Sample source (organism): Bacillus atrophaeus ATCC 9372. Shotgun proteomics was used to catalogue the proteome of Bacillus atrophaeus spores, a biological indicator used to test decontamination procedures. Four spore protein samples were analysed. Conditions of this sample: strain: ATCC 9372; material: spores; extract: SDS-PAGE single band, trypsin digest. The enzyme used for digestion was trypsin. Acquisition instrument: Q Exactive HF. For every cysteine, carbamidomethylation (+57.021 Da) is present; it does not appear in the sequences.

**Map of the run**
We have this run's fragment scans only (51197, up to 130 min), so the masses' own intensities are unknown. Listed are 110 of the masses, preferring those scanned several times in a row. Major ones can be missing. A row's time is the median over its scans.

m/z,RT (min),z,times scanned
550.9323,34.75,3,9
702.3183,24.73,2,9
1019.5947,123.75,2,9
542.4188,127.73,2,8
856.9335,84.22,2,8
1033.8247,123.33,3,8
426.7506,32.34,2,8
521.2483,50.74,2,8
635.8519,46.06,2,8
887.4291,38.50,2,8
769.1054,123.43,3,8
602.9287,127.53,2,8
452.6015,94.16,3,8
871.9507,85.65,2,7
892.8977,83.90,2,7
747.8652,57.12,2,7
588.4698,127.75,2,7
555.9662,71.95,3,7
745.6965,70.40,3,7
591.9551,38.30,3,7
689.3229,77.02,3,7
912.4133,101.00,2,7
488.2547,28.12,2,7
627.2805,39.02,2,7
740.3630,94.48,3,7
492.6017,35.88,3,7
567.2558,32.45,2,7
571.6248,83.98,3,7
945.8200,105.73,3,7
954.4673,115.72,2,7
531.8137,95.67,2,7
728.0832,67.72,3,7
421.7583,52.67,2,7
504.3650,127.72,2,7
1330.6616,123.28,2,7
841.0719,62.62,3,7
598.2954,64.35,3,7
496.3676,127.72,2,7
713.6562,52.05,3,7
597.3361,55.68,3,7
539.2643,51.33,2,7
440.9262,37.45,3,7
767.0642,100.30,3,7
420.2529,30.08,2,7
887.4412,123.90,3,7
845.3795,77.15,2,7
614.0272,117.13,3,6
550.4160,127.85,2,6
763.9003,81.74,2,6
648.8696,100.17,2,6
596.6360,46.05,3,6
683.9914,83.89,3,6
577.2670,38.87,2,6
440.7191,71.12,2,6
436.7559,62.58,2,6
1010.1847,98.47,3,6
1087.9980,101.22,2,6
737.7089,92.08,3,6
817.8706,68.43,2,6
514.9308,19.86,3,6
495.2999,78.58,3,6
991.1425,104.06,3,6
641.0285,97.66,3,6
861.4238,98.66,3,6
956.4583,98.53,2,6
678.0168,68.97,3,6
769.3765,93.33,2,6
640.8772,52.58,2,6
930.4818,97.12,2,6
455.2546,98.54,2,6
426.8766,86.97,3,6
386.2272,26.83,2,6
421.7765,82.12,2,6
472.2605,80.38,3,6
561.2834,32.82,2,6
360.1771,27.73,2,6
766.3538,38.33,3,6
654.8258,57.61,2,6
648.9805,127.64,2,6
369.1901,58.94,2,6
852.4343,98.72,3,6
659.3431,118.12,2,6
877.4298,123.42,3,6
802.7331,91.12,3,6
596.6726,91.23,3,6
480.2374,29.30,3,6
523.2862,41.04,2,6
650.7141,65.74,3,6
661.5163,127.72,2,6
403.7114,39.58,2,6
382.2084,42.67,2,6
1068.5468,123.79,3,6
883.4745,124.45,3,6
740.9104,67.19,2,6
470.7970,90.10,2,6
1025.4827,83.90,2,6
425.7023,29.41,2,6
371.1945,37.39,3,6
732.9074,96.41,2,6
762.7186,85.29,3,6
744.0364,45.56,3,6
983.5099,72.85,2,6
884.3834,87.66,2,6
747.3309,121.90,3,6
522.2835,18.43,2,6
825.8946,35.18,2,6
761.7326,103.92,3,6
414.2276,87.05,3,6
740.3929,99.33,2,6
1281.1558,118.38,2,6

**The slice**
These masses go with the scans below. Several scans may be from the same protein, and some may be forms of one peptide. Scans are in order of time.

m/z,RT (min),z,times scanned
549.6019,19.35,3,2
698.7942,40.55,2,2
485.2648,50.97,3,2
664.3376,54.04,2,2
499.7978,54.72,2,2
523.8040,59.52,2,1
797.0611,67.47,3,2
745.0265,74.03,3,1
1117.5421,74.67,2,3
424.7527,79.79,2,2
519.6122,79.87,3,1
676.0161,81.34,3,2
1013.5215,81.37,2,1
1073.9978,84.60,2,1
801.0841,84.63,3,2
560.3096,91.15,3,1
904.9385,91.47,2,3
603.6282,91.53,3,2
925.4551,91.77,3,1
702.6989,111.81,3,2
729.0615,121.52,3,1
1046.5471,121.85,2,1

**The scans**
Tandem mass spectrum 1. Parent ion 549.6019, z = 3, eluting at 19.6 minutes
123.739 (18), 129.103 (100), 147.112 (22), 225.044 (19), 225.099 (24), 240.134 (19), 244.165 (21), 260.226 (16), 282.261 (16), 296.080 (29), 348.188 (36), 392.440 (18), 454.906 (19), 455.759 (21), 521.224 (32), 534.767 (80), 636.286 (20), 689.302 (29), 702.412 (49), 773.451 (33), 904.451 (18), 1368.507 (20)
Top candidate: KQEVEESKEYYSK
Probability correct: 90%
Next best: n/a
From: Response regulator aspartate phosphatase (BATR1942_06825, A0ABM5LWQ9)
Annotated peaks:
m/z 129.103: y1-H2O
m/z 689.302: y5
m/z 147.112: y1
m/z 240.134: b2-NH3
m/z 904.451: y7

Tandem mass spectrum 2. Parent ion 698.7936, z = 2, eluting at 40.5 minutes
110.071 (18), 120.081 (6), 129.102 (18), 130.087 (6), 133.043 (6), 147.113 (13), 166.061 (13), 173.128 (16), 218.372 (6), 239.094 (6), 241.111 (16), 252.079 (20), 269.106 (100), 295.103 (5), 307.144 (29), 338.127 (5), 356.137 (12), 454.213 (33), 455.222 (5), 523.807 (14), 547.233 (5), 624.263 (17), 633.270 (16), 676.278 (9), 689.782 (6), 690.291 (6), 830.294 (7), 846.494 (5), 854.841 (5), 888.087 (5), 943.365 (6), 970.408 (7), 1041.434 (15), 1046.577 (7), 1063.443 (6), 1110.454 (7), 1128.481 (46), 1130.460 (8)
Top candidate: MHSAENCIFCK
Probability correct: 99%
Next best: n/a
From: Hit-family hydrolase (BATR1942_02645, A0ABM5LU96)
Annotated peaks:
m/z 269.106: b2
m/z 1128.481: y9
m/z 454.213: y3
m/z 307.144: y2
m/z 129.102: y1-H2O
m/z 110.071: immonium H
m/z 624.263: y10-H2O^2
m/z 633.270: y10^2
m/z 241.111: a2
m/z 1041.434: y8
m/z 147.113: y1
m/z 356.137: b3
m/z 970.408: y7
m/z 830.294: b7
m/z 1110.454: y9-H2O
m/z 120.081: immonium F
m/z 943.365: b8
m/z 690.291: p-NH3^2
m/z 689.782: p-H2O^2
m/z 133.043: immonium C(cam)
m/z 130.087: y1-NH3
m/z 338.127: b3-H2O

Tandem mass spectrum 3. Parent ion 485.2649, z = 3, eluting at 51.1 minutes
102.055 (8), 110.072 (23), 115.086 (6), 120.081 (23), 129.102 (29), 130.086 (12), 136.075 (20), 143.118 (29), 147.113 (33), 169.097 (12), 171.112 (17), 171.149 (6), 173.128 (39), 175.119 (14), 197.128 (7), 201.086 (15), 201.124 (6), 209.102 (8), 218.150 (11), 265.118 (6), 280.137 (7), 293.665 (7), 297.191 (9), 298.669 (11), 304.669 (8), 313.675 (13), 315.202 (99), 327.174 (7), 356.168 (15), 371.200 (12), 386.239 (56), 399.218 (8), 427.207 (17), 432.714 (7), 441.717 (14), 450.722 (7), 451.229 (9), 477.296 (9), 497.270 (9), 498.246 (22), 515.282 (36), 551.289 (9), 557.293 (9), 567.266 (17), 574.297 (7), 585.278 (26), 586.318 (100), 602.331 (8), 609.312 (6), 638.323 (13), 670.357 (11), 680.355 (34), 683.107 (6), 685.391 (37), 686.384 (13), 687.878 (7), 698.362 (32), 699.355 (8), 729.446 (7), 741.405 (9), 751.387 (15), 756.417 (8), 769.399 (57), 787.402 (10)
Top candidate: FAHAASLAVAEAPAK
Probability correct: 99%
Next best: n/a
From: Chromosomal replication initiator protein DnaA (dnaA, A0ABM5M3N5)
Annotated peaks:
m/z 586.318: y6
m/z 315.202: y3
m/z 769.399: b8
m/z 386.239: y4
m/z 685.391: y7
m/z 515.282: y5
m/z 680.355: b7-H2O
m/z 147.113: y1
m/z 698.362: b7
m/z 143.118: int. AV-CO
m/z 129.102: y1-H2O
m/z 585.278: b6
m/z 120.081: immonium F
m/z 110.072: immonium H
m/z 498.246: b5
m/z 567.266: b6-H2O
m/z 427.207: b4
m/z 171.112: int. AV
m/z 356.168: b3
m/z 201.086: int. AE
m/z 751.387: b8-H2O
m/z 169.097: int. AP
m/z 130.086: y1-NH3
m/z 218.150: y2
m/z 497.270: y5-H2O
m/z 297.191: y3-H2O
m/z 741.405: a8
m/z 102.055: immonium E
m/z 756.417: y8
m/z 209.102: int. AH
m/z 293.665: y6^2
m/z 201.124: y2-NH3

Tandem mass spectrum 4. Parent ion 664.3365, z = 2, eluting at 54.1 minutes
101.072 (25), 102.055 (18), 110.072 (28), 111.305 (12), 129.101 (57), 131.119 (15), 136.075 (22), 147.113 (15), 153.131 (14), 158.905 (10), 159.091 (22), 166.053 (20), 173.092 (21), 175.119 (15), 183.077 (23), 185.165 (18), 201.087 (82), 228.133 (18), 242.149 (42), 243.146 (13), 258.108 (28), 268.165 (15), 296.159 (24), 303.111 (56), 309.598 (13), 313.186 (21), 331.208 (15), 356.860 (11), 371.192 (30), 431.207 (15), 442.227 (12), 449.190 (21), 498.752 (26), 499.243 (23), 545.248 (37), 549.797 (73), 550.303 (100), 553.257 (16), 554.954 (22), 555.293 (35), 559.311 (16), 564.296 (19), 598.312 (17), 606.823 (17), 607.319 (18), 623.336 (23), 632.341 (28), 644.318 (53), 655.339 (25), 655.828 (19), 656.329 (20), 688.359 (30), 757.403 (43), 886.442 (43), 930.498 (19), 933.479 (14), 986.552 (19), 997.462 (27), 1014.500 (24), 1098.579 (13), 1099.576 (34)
Top candidate: EALQELVNKHM(ox)
Probability correct: 99%
Next best: n/a
From: Thioredoxin (BATR1942_12010, A0ABM5LZH4)
Annotated peaks:
m/z 201.087: b2
m/z 303.111: y2
m/z 644.318: y5
m/z 757.403: y6
m/z 886.442: y7
m/z 242.149: int. LQ
m/z 545.248: y4
m/z 555.293: y9-H2O^2
m/z 371.192: int. LQE
m/z 258.108: int. QE
m/z 110.072: immonium H
m/z 632.341: p-CH4SO^2
m/z 498.752: y8-H2O^2
m/z 101.072: immonium Q
m/z 296.159: b3-H2O
m/z 1014.500: y8
m/z 183.077: b2-H2O
m/z 499.243: y8-NH3^2
m/z 173.092: a2
m/z 313.186: int. ALQ
m/z 166.053: y1
m/z 656.329: p-NH3^2 iso1
m/z 564.296: y9^2
m/z 655.828: p-NH3^2
m/z 102.055: a1
m/z 553.257: b5-H2O
m/z 431.207: y3
m/z 243.146: int. NK
m/z 442.227: b4

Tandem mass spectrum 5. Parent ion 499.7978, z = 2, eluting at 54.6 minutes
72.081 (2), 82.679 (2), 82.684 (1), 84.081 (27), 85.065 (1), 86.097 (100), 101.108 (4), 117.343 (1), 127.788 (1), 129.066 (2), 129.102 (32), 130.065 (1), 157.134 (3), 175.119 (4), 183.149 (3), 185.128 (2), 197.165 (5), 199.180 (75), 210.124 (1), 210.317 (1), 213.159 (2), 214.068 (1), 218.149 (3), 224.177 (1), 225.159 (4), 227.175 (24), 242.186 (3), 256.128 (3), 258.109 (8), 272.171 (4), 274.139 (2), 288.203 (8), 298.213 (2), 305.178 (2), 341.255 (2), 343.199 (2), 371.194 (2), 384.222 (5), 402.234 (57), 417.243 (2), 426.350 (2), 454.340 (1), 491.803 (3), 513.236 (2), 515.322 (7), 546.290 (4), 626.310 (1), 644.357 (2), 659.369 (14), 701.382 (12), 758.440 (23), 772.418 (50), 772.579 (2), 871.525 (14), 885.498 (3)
Top candidate: IIAGEIPSAK
Probability correct: 99%
Next best: n/a
From: Hit-family hydrolase (BATR1942_02645, A0ABM5LU96)
Annotated peaks:
m/z 86.097: immonium L/I
m/z 199.180: a2
m/z 402.234: y4
m/z 772.418: y8
m/z 129.102: y1-H2O
m/z 84.081: immonium K-NH3
m/z 227.175: b2
m/z 701.382: y7
m/z 258.109: int. AGE
m/z 515.322: y5
m/z 384.222: y4-H2O
m/z 101.108: immonium K
m/z 256.128: int. PSA
m/z 885.498: y9
m/z 157.134: int. IA-CO
m/z 218.149: y2
m/z 371.194: int. IAGE
m/z 185.128: int. IA
m/z 644.357: y6
m/z 129.066: int. AG
m/z 298.213: b3
m/z 305.178: y3
Likely also present: KLVLEEIR, charge 2, m/z 500.31; its peaks: y1 175.119, b2 242.186, y2 288.203, b3 341.255, y3 417.243, b4 454.340, y4 546.290, y5 659.369, y6 758.440, y7 871.525

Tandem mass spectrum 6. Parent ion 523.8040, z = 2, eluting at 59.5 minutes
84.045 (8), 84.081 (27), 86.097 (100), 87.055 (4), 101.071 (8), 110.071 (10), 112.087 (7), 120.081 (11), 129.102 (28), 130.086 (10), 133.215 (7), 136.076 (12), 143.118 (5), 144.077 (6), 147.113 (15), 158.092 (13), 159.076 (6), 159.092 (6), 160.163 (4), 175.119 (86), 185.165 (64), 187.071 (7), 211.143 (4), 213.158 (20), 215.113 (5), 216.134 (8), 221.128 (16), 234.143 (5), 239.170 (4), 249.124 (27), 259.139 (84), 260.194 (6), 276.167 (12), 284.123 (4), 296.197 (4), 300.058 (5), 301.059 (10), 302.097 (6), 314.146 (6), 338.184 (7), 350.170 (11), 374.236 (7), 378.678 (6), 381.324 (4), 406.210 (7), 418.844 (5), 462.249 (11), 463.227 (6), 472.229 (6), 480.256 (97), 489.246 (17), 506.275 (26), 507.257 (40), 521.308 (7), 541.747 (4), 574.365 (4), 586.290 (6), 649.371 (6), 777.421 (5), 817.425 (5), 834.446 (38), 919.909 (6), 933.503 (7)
Top candidate: IVGQQFNIK
Probability correct: 99%
Next best: n/a
From: Chromosomal replication initiator protein DnaA (dnaA, A0ABM5M3N5)
Annotated peaks:
m/z 86.097: immonium L/I
m/z 185.165: a2
m/z 834.446: y7
m/z 129.102: y1-H2O
m/z 84.081: immonium K-NH3
m/z 213.158: b2
m/z 147.113: y1
m/z 120.081: immonium F
m/z 130.086: y1-NH3
m/z 101.071: immonium Q
m/z 84.045: immonium Q-NH3
m/z 374.236: y3
m/z 521.308: y4
m/z 933.503: y8
m/z 260.194: y2
m/z 314.146: int. GQQ
m/z 649.371: y5
m/z 777.421: y6
m/z 817.425: y7-NH3
m/z 87.055: immonium N

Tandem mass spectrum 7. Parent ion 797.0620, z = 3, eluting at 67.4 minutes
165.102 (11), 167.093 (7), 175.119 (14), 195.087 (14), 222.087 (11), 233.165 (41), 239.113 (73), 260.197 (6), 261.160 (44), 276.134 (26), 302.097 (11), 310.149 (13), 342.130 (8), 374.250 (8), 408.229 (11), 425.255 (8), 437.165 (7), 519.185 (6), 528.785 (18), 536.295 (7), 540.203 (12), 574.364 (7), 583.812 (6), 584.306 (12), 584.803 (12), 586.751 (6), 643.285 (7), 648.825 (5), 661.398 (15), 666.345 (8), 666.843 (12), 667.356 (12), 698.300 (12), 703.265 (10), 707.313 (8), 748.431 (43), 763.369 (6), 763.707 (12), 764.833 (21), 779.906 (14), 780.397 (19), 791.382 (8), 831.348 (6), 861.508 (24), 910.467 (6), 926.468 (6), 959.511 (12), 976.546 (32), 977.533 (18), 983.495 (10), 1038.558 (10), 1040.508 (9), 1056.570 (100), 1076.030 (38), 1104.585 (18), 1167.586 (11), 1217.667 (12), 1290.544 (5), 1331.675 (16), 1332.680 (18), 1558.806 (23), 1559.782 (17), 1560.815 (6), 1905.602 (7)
Top candidate: THADDYKPEDLQDISSSIAKR
Probability correct: 99%
Next best: n/a
From: Hit-family hydrolase (BATR1942_02645, A0ABM5LU96)
Annotated peaks:
m/z 239.113: b2
m/z 748.431: y7
m/z 1076.030: y19^2
m/z 976.546: y9
m/z 861.508: y8
m/z 1558.806: y14
m/z 764.833: b13^2
m/z 1104.585: y10
m/z 661.398: y6
m/z 779.906: y14^2
m/z 175.119: y1
m/z 310.149: b3
m/z 1217.667: y11
m/z 698.300: b12-H2O^2
m/z 763.707: y20^3 iso1
m/z 959.511: y9-NH3
m/z 540.203: b5
m/z 302.097: int. ADD
m/z 703.265: b6
m/z 1040.508: y18^2
m/z 342.130: int. PED
m/z 374.250: y3
m/z 707.313: b12^2
m/z 791.382: p-NH3^3
m/z 574.364: y5
m/z 643.285: b11^2
m/z 586.751: b10^2
m/z 763.369: y20^3
m/z 831.348: b7

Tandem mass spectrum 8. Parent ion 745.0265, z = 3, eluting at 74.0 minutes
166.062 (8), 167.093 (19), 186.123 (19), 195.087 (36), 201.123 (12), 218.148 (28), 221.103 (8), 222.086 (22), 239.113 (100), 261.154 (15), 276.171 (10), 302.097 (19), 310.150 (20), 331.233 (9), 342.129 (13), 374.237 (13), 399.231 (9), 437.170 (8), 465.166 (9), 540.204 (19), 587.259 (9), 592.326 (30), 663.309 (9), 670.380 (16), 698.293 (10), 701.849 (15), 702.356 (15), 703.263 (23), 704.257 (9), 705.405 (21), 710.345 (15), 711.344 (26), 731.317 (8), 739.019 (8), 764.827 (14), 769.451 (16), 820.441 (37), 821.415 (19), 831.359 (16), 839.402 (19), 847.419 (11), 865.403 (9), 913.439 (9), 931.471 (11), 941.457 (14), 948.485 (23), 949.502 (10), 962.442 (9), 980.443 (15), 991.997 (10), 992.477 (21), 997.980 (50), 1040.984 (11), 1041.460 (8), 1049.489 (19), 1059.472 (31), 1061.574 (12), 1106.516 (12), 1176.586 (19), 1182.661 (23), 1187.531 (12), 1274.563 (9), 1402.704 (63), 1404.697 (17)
Relative to scan 7, the neutral mass is about 156.11 Da lighter. Shared peaks include scan 7's b2, b3, b5, b6, b7 and b13^2. Moved by the same mass: scan 7's y3 to 218.148 (y2 here), y7 to 592.326 (y6 here), y8 to 705.405 (y7 here), y9 to 820.441 (y8 here), y10 to 948.485 (y9 here).
Top candidate: THADDYKPEDLQDISSSIAK
Probability correct: 99%
Next best: n/a
From: Hit-family hydrolase (BATR1942_02645, A0ABM5LU96)
Annotated peaks:
m/z 239.113: b2
m/z 1402.704: y13
m/z 997.980: y18^2
m/z 820.441: y8
m/z 592.326: y6
m/z 218.148: y2
m/z 711.344: y19^3
m/z 948.485: y9
m/z 703.263: b6
m/z 705.405: y7
m/z 310.150: b3
m/z 302.097: int. ADD
m/z 540.204: b5
m/z 1176.586: y11
m/z 831.359: b7
m/z 701.849: y13^2
m/z 702.356: y13^2 iso1
m/z 764.827: b13^2
m/z 342.129: int. PED
m/z 201.123: y2-NH3
m/z 1061.574: y10
m/z 847.419: y15^2
m/z 931.471: y9-NH3
m/z 698.293: int. PEDLQD
m/z 331.233: y3
m/z 962.442: y17^2
m/z 739.019: p-H2O^3
m/z 221.103: b2-H2O

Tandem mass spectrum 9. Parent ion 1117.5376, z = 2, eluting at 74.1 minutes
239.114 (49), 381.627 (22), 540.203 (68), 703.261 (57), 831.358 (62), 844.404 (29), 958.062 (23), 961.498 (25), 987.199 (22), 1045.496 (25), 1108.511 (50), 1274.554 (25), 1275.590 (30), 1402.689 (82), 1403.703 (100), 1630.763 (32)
Top candidate: THADDYKPEDLQDISSSIAK via the M+1 peak
Probability correct: 60%
Next best: n/a
From: Hit-family hydrolase (BATR1942_02645, A0ABM5LU96), if the peptide is right
Annotated peaks:
m/z 1403.703: y13 iso1
m/z 1402.689: y13
m/z 540.203: b5
m/z 831.358: b7
m/z 703.261: b6
m/z 1108.511: p-NH3^2
m/z 239.114: b2

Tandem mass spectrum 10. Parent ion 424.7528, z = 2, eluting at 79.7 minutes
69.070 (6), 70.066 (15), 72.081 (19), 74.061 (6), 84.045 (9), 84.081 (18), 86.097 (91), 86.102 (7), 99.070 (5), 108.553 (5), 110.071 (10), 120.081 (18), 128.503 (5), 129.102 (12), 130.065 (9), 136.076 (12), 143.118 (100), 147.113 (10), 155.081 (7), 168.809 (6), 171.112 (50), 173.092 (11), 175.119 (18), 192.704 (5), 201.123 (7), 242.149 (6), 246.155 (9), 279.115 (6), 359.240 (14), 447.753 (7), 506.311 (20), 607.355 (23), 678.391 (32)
Top candidate: GLATFLAR
Probability correct: 99%
Next best: n/a
From: Membrane bound hydrolase (BATR1942_11005, A0ABM5LZ18)
Annotated peaks:
m/z 143.118: a2
m/z 86.097: immonium L/I
m/z 171.112: b2
m/z 678.391: y6
m/z 607.355: y5
m/z 506.311: y4
m/z 120.081: immonium F
m/z 175.119: y1
m/z 359.240: y3
m/z 173.092: int. AT
m/z 246.155: y2
m/z 155.081: int. AT-H2O
m/z 74.061: immonium T
m/z 242.149: b3

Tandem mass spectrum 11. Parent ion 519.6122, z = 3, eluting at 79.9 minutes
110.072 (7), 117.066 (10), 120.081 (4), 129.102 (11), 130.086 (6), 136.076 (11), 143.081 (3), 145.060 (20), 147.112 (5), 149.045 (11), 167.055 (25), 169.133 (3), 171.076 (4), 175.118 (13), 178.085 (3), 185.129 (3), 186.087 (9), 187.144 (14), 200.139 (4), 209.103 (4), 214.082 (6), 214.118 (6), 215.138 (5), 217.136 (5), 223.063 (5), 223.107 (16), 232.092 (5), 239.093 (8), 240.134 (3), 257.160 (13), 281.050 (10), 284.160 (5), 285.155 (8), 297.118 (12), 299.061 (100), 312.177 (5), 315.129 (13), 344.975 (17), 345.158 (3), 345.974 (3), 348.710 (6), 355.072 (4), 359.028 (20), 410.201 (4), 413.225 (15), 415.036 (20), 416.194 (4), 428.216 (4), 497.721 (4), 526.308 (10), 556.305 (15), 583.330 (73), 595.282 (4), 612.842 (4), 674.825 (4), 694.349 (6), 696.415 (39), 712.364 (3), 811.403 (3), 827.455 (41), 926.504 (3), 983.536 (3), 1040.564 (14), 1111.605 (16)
Top candidate: SGSTIAGGVMLGLTHR
Probability correct: 99%
Next best: n/a
From: Undecaprenyl-diphosphatase (uppP, A0ABM5M0N4)
Annotated peaks:
m/z 583.330: y5
m/z 827.455: y7
m/z 696.415: y6
m/z 145.060: b2
m/z 1111.605: y11
m/z 556.305: y11^2
m/z 413.225: y3
m/z 187.144: int. TI-CO
m/z 1040.564: y10
m/z 315.129: b4-H2O
m/z 175.118: y1
m/z 526.308: y4
m/z 117.066: a2
m/z 186.087: int. AGG
m/z 285.155: int. AGGV
m/z 110.072: immonium H
m/z 214.118: int. GGV
m/z 214.082: b3-H2O
m/z 348.710: y6^2
m/z 312.177: y2
m/z 232.092: b3
m/z 215.138: int. TI
m/z 612.842: y12^2
m/z 428.216: b5-H2O
m/z 983.536: y9
m/z 185.129: int. IA
m/z 345.158: int. GGVM
m/z 712.364: b9-H2O

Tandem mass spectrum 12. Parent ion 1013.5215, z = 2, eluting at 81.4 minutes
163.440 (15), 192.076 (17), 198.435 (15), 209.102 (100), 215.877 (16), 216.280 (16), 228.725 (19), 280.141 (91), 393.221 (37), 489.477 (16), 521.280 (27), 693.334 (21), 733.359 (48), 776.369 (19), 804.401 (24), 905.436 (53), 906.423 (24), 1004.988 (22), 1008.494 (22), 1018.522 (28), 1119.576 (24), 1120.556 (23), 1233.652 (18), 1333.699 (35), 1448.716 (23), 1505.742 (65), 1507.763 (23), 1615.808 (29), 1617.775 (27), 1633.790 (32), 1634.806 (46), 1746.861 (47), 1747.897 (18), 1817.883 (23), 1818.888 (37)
Top candidate: AHALQGDTLTITAPNEFAR
Probability correct: 99%
Next best: n/a
From: Chromosomal replication initiator protein DnaA (dnaA, A0ABM5M3N5)
Annotated peaks:
m/z 209.102: b2
m/z 280.141: b3
m/z 1505.742: y14
m/z 905.436: y8
m/z 733.359: y6
m/z 1746.861: y16
m/z 1634.806: b16 iso1
m/z 393.221: b4
m/z 1333.699: y12
m/z 1633.790: b16
m/z 1615.808: b16-H2O
m/z 1018.522: y9
m/z 521.280: b5
m/z 1119.576: y10
m/z 804.401: y7
m/z 1448.716: y13
m/z 1004.988: p-NH3^2
m/z 1008.494: b10
m/z 693.334: b7
m/z 776.369: b8-H2O

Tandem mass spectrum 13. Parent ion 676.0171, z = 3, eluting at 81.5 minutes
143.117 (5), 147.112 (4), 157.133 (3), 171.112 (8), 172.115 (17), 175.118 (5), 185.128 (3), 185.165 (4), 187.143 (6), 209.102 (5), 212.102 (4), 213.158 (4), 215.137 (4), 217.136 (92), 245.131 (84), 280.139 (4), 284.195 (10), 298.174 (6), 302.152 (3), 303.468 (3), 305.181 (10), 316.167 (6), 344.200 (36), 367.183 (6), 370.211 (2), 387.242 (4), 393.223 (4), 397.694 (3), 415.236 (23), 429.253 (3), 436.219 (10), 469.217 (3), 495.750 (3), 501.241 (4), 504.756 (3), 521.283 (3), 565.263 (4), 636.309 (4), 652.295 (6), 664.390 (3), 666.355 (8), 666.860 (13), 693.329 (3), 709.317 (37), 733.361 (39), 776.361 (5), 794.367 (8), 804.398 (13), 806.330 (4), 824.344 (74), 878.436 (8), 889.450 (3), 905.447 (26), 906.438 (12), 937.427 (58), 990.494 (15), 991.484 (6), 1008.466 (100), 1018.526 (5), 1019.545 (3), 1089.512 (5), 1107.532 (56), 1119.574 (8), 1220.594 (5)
The same neutral mass as scan 12, at another charge and at about the same time. Shared peaks include scan 12's b4, b5, b7, y6, y7, y8, y9 and y10.
Top candidate: AHALQGDTLTITAPNEFAR
Probability correct: 99%
Next best: n/a
From: Chromosomal replication initiator protein DnaA (dnaA, A0ABM5M3N5)
Annotated peaks:
m/z 733.361: y6
m/z 905.447: y8
m/z 990.494: b10-H2O
m/z 804.398: y7
m/z 794.367: b8
m/z 1119.574: y10
m/z 367.183: y6^2
m/z 991.484: b10-NH3
m/z 209.102: b2
m/z 776.361: b8-H2O
m/z 175.118: y1
m/z 1018.526: y9
m/z 280.139: b3
m/z 393.223: b4
m/z 636.309: y5
m/z 693.329: b7
m/z 889.450: b9-H2O
m/z 495.750: b10-H2O^2
m/z 397.694: b8^2
m/z 521.283: b5
m/z 504.756: b10^2
Likely also present: MLVAIDGSEMSAK, charge 2, m/z 676.33; its peaks: y1 147.112, b2 245.131, y3 305.181, b3 344.200, b4 415.236, y4 436.219, y5 565.263, y6 652.295, y7 709.317, y8 824.344, y9 937.427, y10 1008.466, y11 1107.532

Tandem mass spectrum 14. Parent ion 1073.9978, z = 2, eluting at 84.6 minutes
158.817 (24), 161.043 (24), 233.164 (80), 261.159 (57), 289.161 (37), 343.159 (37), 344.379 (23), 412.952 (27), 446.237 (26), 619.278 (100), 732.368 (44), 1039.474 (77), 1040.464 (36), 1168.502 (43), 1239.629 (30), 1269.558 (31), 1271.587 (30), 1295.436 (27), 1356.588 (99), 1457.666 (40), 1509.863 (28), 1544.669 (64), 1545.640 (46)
Top candidate: FILNDSTSTESGYISNENR
Probability correct: 99%
Next best: n/a
From: Membrane bound hydrolase (BATR1942_11005, A0ABM5LZ18)
Annotated peaks:
m/z 619.278: y5
m/z 1356.588: y12
m/z 233.164: a2
m/z 1039.474: y9
m/z 1544.669: y14
m/z 261.159: b2
m/z 732.368: y6
m/z 1168.502: y10
m/z 1457.666: y13
m/z 343.159: int. LND
m/z 289.161: y2
m/z 1269.558: y11

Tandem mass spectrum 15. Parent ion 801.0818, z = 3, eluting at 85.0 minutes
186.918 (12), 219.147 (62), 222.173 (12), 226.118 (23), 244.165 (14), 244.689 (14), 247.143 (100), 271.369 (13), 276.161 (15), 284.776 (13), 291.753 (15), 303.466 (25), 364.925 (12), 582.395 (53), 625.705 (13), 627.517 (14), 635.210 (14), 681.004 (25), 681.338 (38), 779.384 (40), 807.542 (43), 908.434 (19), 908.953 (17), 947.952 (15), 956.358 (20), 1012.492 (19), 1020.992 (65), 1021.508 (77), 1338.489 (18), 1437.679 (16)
Top candidate: FVIPQNQDEEDFMPKPPIKK via the M+1 peak
Probability correct: 90%
Next best: n/a
From: Chromosomal replication initiator protein DnaA (dnaA, A0ABM5M3N5)
Annotated peaks:
m/z 247.143: b2
m/z 219.147: a2
m/z 582.395: y5
m/z 807.542: y7
m/z 681.338: y17^3 iso1
m/z 681.004: y17^3
m/z 226.118: int. PQ
m/z 1012.492: y17-NH3^2

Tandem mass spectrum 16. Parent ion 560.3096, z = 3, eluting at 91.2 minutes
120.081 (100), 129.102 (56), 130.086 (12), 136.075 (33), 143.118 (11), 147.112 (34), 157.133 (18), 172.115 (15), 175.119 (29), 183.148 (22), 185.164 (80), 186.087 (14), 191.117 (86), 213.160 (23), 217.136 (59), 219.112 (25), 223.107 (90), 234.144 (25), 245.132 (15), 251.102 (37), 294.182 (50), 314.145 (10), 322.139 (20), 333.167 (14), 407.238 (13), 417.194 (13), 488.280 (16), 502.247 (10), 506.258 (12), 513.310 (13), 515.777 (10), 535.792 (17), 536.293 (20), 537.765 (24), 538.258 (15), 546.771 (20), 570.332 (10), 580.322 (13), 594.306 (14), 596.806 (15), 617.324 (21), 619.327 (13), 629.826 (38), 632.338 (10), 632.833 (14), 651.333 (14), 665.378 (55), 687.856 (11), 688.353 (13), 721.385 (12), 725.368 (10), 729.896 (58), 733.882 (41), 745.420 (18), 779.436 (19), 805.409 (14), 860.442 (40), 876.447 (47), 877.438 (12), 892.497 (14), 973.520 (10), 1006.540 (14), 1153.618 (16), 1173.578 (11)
Against scan 6, this peptide measures about 632.31 Da heavier. Recurring here: that scan's b2 and y1. Moved by the same mass: that scan's y2 to 892.497 (y7 here), y3 to 1006.540 (y8 here), y4 to 1153.618 (y9 here).
Top candidate: IVGQQFNIKLEDFK
Probability correct: 99%
Next best: n/a
From: Chromosomal replication initiator protein DnaA (dnaA, A0ABM5M3N5)
Annotated peaks:
m/z 120.081: immonium F
m/z 185.164: a2
m/z 129.102: y1-H2O
m/z 294.182: y2
m/z 733.882: y12^2
m/z 147.112: y1
m/z 213.160: b2
m/z 779.436: y6
m/z 1153.618: y9
m/z 538.258: y4
m/z 1006.540: y8
m/z 651.333: y5
m/z 632.833: y10-NH3^2
m/z 892.497: y7
m/z 130.086: y1-NH3
m/z 314.145: int. GQQ
m/z 632.338: y10-H2O^2
m/z 725.368: y12-NH3^2

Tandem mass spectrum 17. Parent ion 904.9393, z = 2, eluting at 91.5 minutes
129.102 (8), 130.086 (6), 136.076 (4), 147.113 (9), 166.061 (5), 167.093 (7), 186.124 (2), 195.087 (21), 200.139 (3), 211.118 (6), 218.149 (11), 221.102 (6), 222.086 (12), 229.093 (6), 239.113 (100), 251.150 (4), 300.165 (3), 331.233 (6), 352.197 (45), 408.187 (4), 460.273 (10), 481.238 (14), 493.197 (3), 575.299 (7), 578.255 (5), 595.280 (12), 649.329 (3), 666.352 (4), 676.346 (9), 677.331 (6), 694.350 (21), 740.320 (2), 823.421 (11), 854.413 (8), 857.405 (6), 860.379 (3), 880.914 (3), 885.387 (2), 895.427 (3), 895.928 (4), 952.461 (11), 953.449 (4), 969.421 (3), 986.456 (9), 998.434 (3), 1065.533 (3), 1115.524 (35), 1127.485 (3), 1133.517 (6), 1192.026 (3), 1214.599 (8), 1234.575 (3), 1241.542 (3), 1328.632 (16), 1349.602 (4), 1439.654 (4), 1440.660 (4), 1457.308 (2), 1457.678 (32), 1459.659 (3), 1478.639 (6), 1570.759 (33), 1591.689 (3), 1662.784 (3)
Top candidate: THIENVYEFTDELAK
Probability correct: 99%
Next best: n/a
From: Hit-family hydrolase (BATR1942_02645, A0ABM5LU96)
Annotated peaks:
m/z 239.113: b2
m/z 352.197: b3
m/z 1115.524: y9
m/z 1570.759: y13
m/z 1457.678: y12
m/z 694.350: b6
m/z 1328.632: y11
m/z 481.238: b4
m/z 595.280: b5
m/z 952.461: y8
m/z 218.149: y2
m/z 823.421: y7
m/z 460.273: y4
m/z 147.113: y1
m/z 676.346: y6
m/z 986.456: b8
m/z 854.413: y14^2
m/z 1214.599: y10
m/z 129.102: y1-H2O
m/z 575.299: y5
m/z 211.118: a2
m/z 857.405: b7
m/z 1478.639: b12
m/z 331.233: y3
m/z 130.086: y1-NH3
m/z 221.102: b2-H2O
m/z 1133.517: b9
m/z 677.331: b6-NH3
m/z 578.255: b5-NH3
m/z 895.928: p-H2O^2
m/z 1440.660: y12-NH3
m/z 1439.654: y12-H2O
m/z 1349.602: b11
m/z 136.076: immonium Y
m/z 666.352: a6
m/z 251.150: int. HI
m/z 200.139: y2-H2O
m/z 969.421: b8-NH3
m/z 1234.575: b10

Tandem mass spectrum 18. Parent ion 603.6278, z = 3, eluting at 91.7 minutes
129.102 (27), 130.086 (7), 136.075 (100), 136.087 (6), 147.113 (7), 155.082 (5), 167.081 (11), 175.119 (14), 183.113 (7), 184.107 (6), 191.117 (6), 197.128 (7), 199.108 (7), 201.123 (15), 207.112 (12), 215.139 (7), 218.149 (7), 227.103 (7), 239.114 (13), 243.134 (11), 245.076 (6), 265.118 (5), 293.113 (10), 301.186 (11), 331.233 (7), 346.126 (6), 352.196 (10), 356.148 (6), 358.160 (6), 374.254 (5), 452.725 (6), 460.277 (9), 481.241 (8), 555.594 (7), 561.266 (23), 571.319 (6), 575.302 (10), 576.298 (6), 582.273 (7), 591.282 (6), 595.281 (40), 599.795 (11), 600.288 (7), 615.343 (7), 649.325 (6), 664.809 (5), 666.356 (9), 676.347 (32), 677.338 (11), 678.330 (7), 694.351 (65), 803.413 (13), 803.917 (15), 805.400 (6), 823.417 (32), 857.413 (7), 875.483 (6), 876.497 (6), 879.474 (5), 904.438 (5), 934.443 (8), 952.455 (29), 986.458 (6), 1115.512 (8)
The same neutral mass as scan 17, at another charge and at about the same time. The peaks in common include scan 17's y2, y3, y4, y5, y6, y7, y8 and y9.
Top candidate: THIENVYEFTDELAK
Probability correct: 99%
Next best: n/a
From: Hit-family hydrolase (BATR1942_02645, A0ABM5LU96)
Annotated peaks:
m/z 136.075: immonium Y
m/z 694.351: b6
m/z 595.281: b5
m/z 823.417: y7
m/z 676.347: y6
m/z 952.455: y8
m/z 129.102: y1-H2O
m/z 201.123: y2-NH3
m/z 239.114: b2
m/z 243.134: int. IE
m/z 352.196: b3
m/z 575.302: y5
m/z 293.113: int. YE
m/z 666.356: a6
m/z 460.277: y4
m/z 481.241: b4
m/z 1115.512: y9
m/z 934.443: y8-H2O
m/z 218.149: y2
m/z 215.139: int. IE-CO
m/z 147.113: y1
m/z 857.413: b7
m/z 331.233: y3
m/z 130.086: y1-NH3
m/z 346.126: int. TDE
m/z 245.076: int. DE
m/z 986.458: b8
m/z 358.160: int. DEL
m/z 805.400: y7-H2O
m/z 265.118: int. YE-CO
m/z 664.809: y11^2

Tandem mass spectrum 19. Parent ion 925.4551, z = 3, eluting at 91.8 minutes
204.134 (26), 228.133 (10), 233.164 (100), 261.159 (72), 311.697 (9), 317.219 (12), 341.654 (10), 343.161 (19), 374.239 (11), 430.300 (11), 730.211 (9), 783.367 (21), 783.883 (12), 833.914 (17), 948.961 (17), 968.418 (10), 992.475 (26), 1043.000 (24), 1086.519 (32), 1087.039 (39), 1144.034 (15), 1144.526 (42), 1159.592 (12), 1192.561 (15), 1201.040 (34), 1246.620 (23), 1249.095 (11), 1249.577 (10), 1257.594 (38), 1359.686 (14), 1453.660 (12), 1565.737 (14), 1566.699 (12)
Top candidate: FILNDSTSTESGYISNENRTDLIGK
Probability correct: 99%
Next best: n/a
From: Membrane bound hydrolase (BATR1942_11005, A0ABM5LZ18)
Annotated peaks:
m/z 233.164: a2
m/z 261.159: b2
m/z 1257.594: y23^2
m/z 1201.040: y22^2
m/z 1086.519: y20^2
m/z 204.134: y2
m/z 992.475: y18^2
m/z 1043.000: y19^2
m/z 1246.620: y11
m/z 343.161: int. LND
m/z 948.961: y17^2
m/z 833.914: y15^2
m/z 1144.034: y21^2
m/z 1192.561: y22-NH3^2
m/z 1359.686: y12
m/z 317.219: y3
m/z 1159.592: y10
m/z 374.239: b3
m/z 1249.095: y23-NH3^2
m/z 430.300: y4
m/z 228.133: int. LN

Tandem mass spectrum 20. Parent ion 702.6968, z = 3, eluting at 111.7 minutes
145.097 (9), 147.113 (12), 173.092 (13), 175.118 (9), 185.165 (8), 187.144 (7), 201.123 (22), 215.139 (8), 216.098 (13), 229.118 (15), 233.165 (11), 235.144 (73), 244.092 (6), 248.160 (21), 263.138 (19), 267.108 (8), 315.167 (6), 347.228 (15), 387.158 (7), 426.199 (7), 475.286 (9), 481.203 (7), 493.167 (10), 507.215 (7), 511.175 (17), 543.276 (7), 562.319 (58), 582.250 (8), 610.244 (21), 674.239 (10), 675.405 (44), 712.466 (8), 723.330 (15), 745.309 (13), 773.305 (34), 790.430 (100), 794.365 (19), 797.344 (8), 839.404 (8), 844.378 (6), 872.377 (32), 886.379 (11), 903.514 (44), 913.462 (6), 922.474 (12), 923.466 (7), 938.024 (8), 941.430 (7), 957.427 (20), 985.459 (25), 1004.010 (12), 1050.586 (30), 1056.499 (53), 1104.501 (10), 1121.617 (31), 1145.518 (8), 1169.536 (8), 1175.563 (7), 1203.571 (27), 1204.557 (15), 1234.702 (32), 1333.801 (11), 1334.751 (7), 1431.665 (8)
Top candidate: VYEDEHVLAFLDISQVTK
Probability correct: 99%
Next best: n/a
From: Hit-family hydrolase (BATR1942_02645, A0ABM5LU96)
Annotated peaks:
m/z 790.430: y7
m/z 235.144: a2
m/z 562.319: y5
m/z 1056.499: b9
m/z 675.405: y6
m/z 903.514: y8
m/z 773.305: b6
m/z 1234.702: y11
m/z 872.377: b7
m/z 1121.617: y10
m/z 1050.586: y9
m/z 1203.571: b10
m/z 985.459: b8
m/z 201.123: int. IS
m/z 248.160: y2
m/z 263.138: b2
m/z 511.175: int. EDEH
m/z 347.228: y3
m/z 229.118: int. LD
m/z 216.098: int. SQ
m/z 745.309: a6
m/z 1004.010: y17^2
m/z 922.474: y16^2
m/z 147.113: y1
m/z 475.286: y4
m/z 1431.665: b12
m/z 267.108: int. EH
m/z 481.203: int. DEHV
m/z 387.158: b6^2
m/z 844.378: a7
m/z 315.167: int. SQV
m/z 913.462: y16-H2O^2

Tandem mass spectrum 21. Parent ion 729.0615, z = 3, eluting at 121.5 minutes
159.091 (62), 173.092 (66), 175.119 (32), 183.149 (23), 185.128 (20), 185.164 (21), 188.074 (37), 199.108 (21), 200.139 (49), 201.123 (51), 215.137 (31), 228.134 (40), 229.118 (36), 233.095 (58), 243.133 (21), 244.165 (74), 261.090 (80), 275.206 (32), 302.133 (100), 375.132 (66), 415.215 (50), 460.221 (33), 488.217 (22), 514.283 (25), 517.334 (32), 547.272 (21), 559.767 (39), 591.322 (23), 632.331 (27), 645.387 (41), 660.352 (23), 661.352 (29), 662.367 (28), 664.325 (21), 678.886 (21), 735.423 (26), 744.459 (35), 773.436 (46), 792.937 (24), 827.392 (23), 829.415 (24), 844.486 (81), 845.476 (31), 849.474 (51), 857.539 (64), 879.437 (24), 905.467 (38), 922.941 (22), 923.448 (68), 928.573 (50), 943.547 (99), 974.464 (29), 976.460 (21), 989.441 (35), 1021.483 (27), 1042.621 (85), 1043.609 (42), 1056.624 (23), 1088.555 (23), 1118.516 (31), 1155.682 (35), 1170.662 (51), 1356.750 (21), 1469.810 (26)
Top candidate: MENILDLWNQALVQIEKK
Probability correct: 99%
Next best: n/a
From: Chromosomal replication initiator protein DnaA (dnaA, A0ABM5M3N5)
Annotated peaks:
m/z 261.090: b2
m/z 375.132: b3
m/z 857.539: y7
m/z 159.091: immonium W
m/z 233.095: a2
m/z 1170.662: y10
m/z 849.474: y14^2
m/z 928.573: y8
m/z 645.387: y5
m/z 744.459: y6
m/z 460.221: a4
m/z 275.206: y2
m/z 517.334: y4
m/z 735.423: y12^2
m/z 1469.810: y12
m/z 829.415: b7
m/z 792.937: y13^2
m/z 1056.624: y9
m/z 488.217: b4
m/z 1356.750: y11
m/z 678.886: y11^2

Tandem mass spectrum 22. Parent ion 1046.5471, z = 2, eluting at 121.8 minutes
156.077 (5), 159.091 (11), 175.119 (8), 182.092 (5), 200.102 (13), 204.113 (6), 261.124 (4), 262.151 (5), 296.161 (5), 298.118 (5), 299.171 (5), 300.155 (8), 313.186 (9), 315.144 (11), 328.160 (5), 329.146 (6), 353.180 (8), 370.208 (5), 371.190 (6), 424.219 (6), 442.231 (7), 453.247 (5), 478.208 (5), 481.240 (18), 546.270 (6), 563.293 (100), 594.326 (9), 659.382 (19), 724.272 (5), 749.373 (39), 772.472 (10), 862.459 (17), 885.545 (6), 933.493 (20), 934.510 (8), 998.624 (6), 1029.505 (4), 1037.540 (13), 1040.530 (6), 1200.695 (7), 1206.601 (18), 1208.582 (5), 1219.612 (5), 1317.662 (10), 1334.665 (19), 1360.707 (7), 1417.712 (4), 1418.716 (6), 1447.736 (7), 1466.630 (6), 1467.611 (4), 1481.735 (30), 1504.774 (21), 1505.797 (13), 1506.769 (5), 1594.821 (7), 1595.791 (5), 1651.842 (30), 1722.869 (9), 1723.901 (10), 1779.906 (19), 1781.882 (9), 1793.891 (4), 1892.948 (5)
Top candidate: QAIGAGLFQCLALWPGFSR
Probability correct: 99%
Next best: n/a
From: Undecaprenyl-diphosphatase (uppP, A0ABM5M0N4)
Annotated peaks:
m/z 563.293: y5
m/z 749.373: y6
m/z 1651.842: y14
m/z 1481.735: y12
m/z 933.493: y8
m/z 1334.665: y11
m/z 1779.906: y16
m/z 481.240: b6-NH3
m/z 1206.601: y10
m/z 862.459: y7
m/z 1037.540: p-H2O^2
m/z 200.102: b2
m/z 159.091: immonium W
m/z 1722.869: y15
m/z 313.186: b3
m/z 594.326: b7-NH3
m/z 353.180: b4-NH3
m/z 175.119: y1
m/z 1594.821: y13
m/z 424.219: b5-NH3
m/z 546.270: y5-NH3
m/z 296.161: b3-NH3
m/z 182.092: b2-H2O
m/z 370.208: b4
m/z 299.171: int. IGAG
m/z 262.151: y2

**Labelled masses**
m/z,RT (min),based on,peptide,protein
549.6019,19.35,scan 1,KQEVEESKEYYSK,Response regulator aspartate phosphatase (A0ABM5LWQ9)
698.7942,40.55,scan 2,MHSAENCIFCK,Hit-family hydrolase (A0ABM5LU96)
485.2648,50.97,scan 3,FAHAASLAVAEAPAK,dnaA
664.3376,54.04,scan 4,EALQELVNKHM(ox),Thioredoxin (A0ABM5LZH4)
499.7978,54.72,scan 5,IIAGEIPSAK,Hit-family hydrolase (A0ABM5LU96)
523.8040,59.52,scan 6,IVGQQFNIK,dnaA
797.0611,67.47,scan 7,THADDYKPEDLQDISSSIAKR,Hit-family hydrolase (A0ABM5LU96)
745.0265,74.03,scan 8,THADDYKPEDLQDISSSIAK,Hit-family hydrolase (A0ABM5LU96)
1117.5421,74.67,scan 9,THADDYKPEDLQDISSSIAK via the M+1 peak (uncertain),"Hit-family hydrolase (A0ABM5LU96), if the peptide is right"
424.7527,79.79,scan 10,GLATFLAR,Membrane bound hydrolase (A0ABM5LZ18)
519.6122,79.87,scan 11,SGSTIAGGVMLGLTHR,uppP
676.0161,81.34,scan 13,AHALQGDTLTITAPNEFAR,dnaA
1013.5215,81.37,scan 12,AHALQGDTLTITAPNEFAR,dnaA
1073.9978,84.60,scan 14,FILNDSTSTESGYISNENR,Membrane bound hydrolase (A0ABM5LZ18)
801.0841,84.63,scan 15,FVIPQNQDEEDFMPKPPIKK via the M+1 peak,dnaA
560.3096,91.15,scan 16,IVGQQFNIKLEDFK,dnaA
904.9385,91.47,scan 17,THIENVYEFTDELAK,Hit-family hydrolase (A0ABM5LU96)
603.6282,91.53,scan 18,THIENVYEFTDELAK,Hit-family hydrolase (A0ABM5LU96)
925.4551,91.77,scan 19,FILNDSTSTESGYISNENRTDLIGK,Membrane bound hydrolase (A0ABM5LZ18)
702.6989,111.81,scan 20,VYEDEHVLAFLDISQVTK,Hit-family hydrolase (A0ABM5LU96)
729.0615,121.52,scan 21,MENILDLWNQALVQIEKK,dnaA
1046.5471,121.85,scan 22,QAIGAGLFQCLALWPGFSR,uppP

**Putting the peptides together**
- Scans 2, 5, 7, 8, 17, 18 and 20: 6 peptides of Hit-family hydrolase (BATR1942_02645, A0ABM5LU96). These scans cover residues 1-39, 48-62 and 121-141 of its 145 residues. Scan 9 may belong here too.
- Scans 3, 6, 12, 13, 15, 16 and 21: 6 peptides of Chromosomal replication initiator protein DnaA (dnaA, A0ABM5M3N5). These scans cover residues 1-18, 33-51, 78-97, 128-142 and 362-375 of its 446 residues.
- Scans 10, 14 and 19: 3 peptides of Membrane bound hydrolase (BATR1942_11005, A0ABM5LZ18). These scans cover residues 46-53 and 363-387 of its 438 residues.
- Scans 11 and 22: 2 peptides of Undecaprenyl-diphosphatase (uppP, A0ABM5M0N4). These scans cover residues 159-193 of its 276 residues.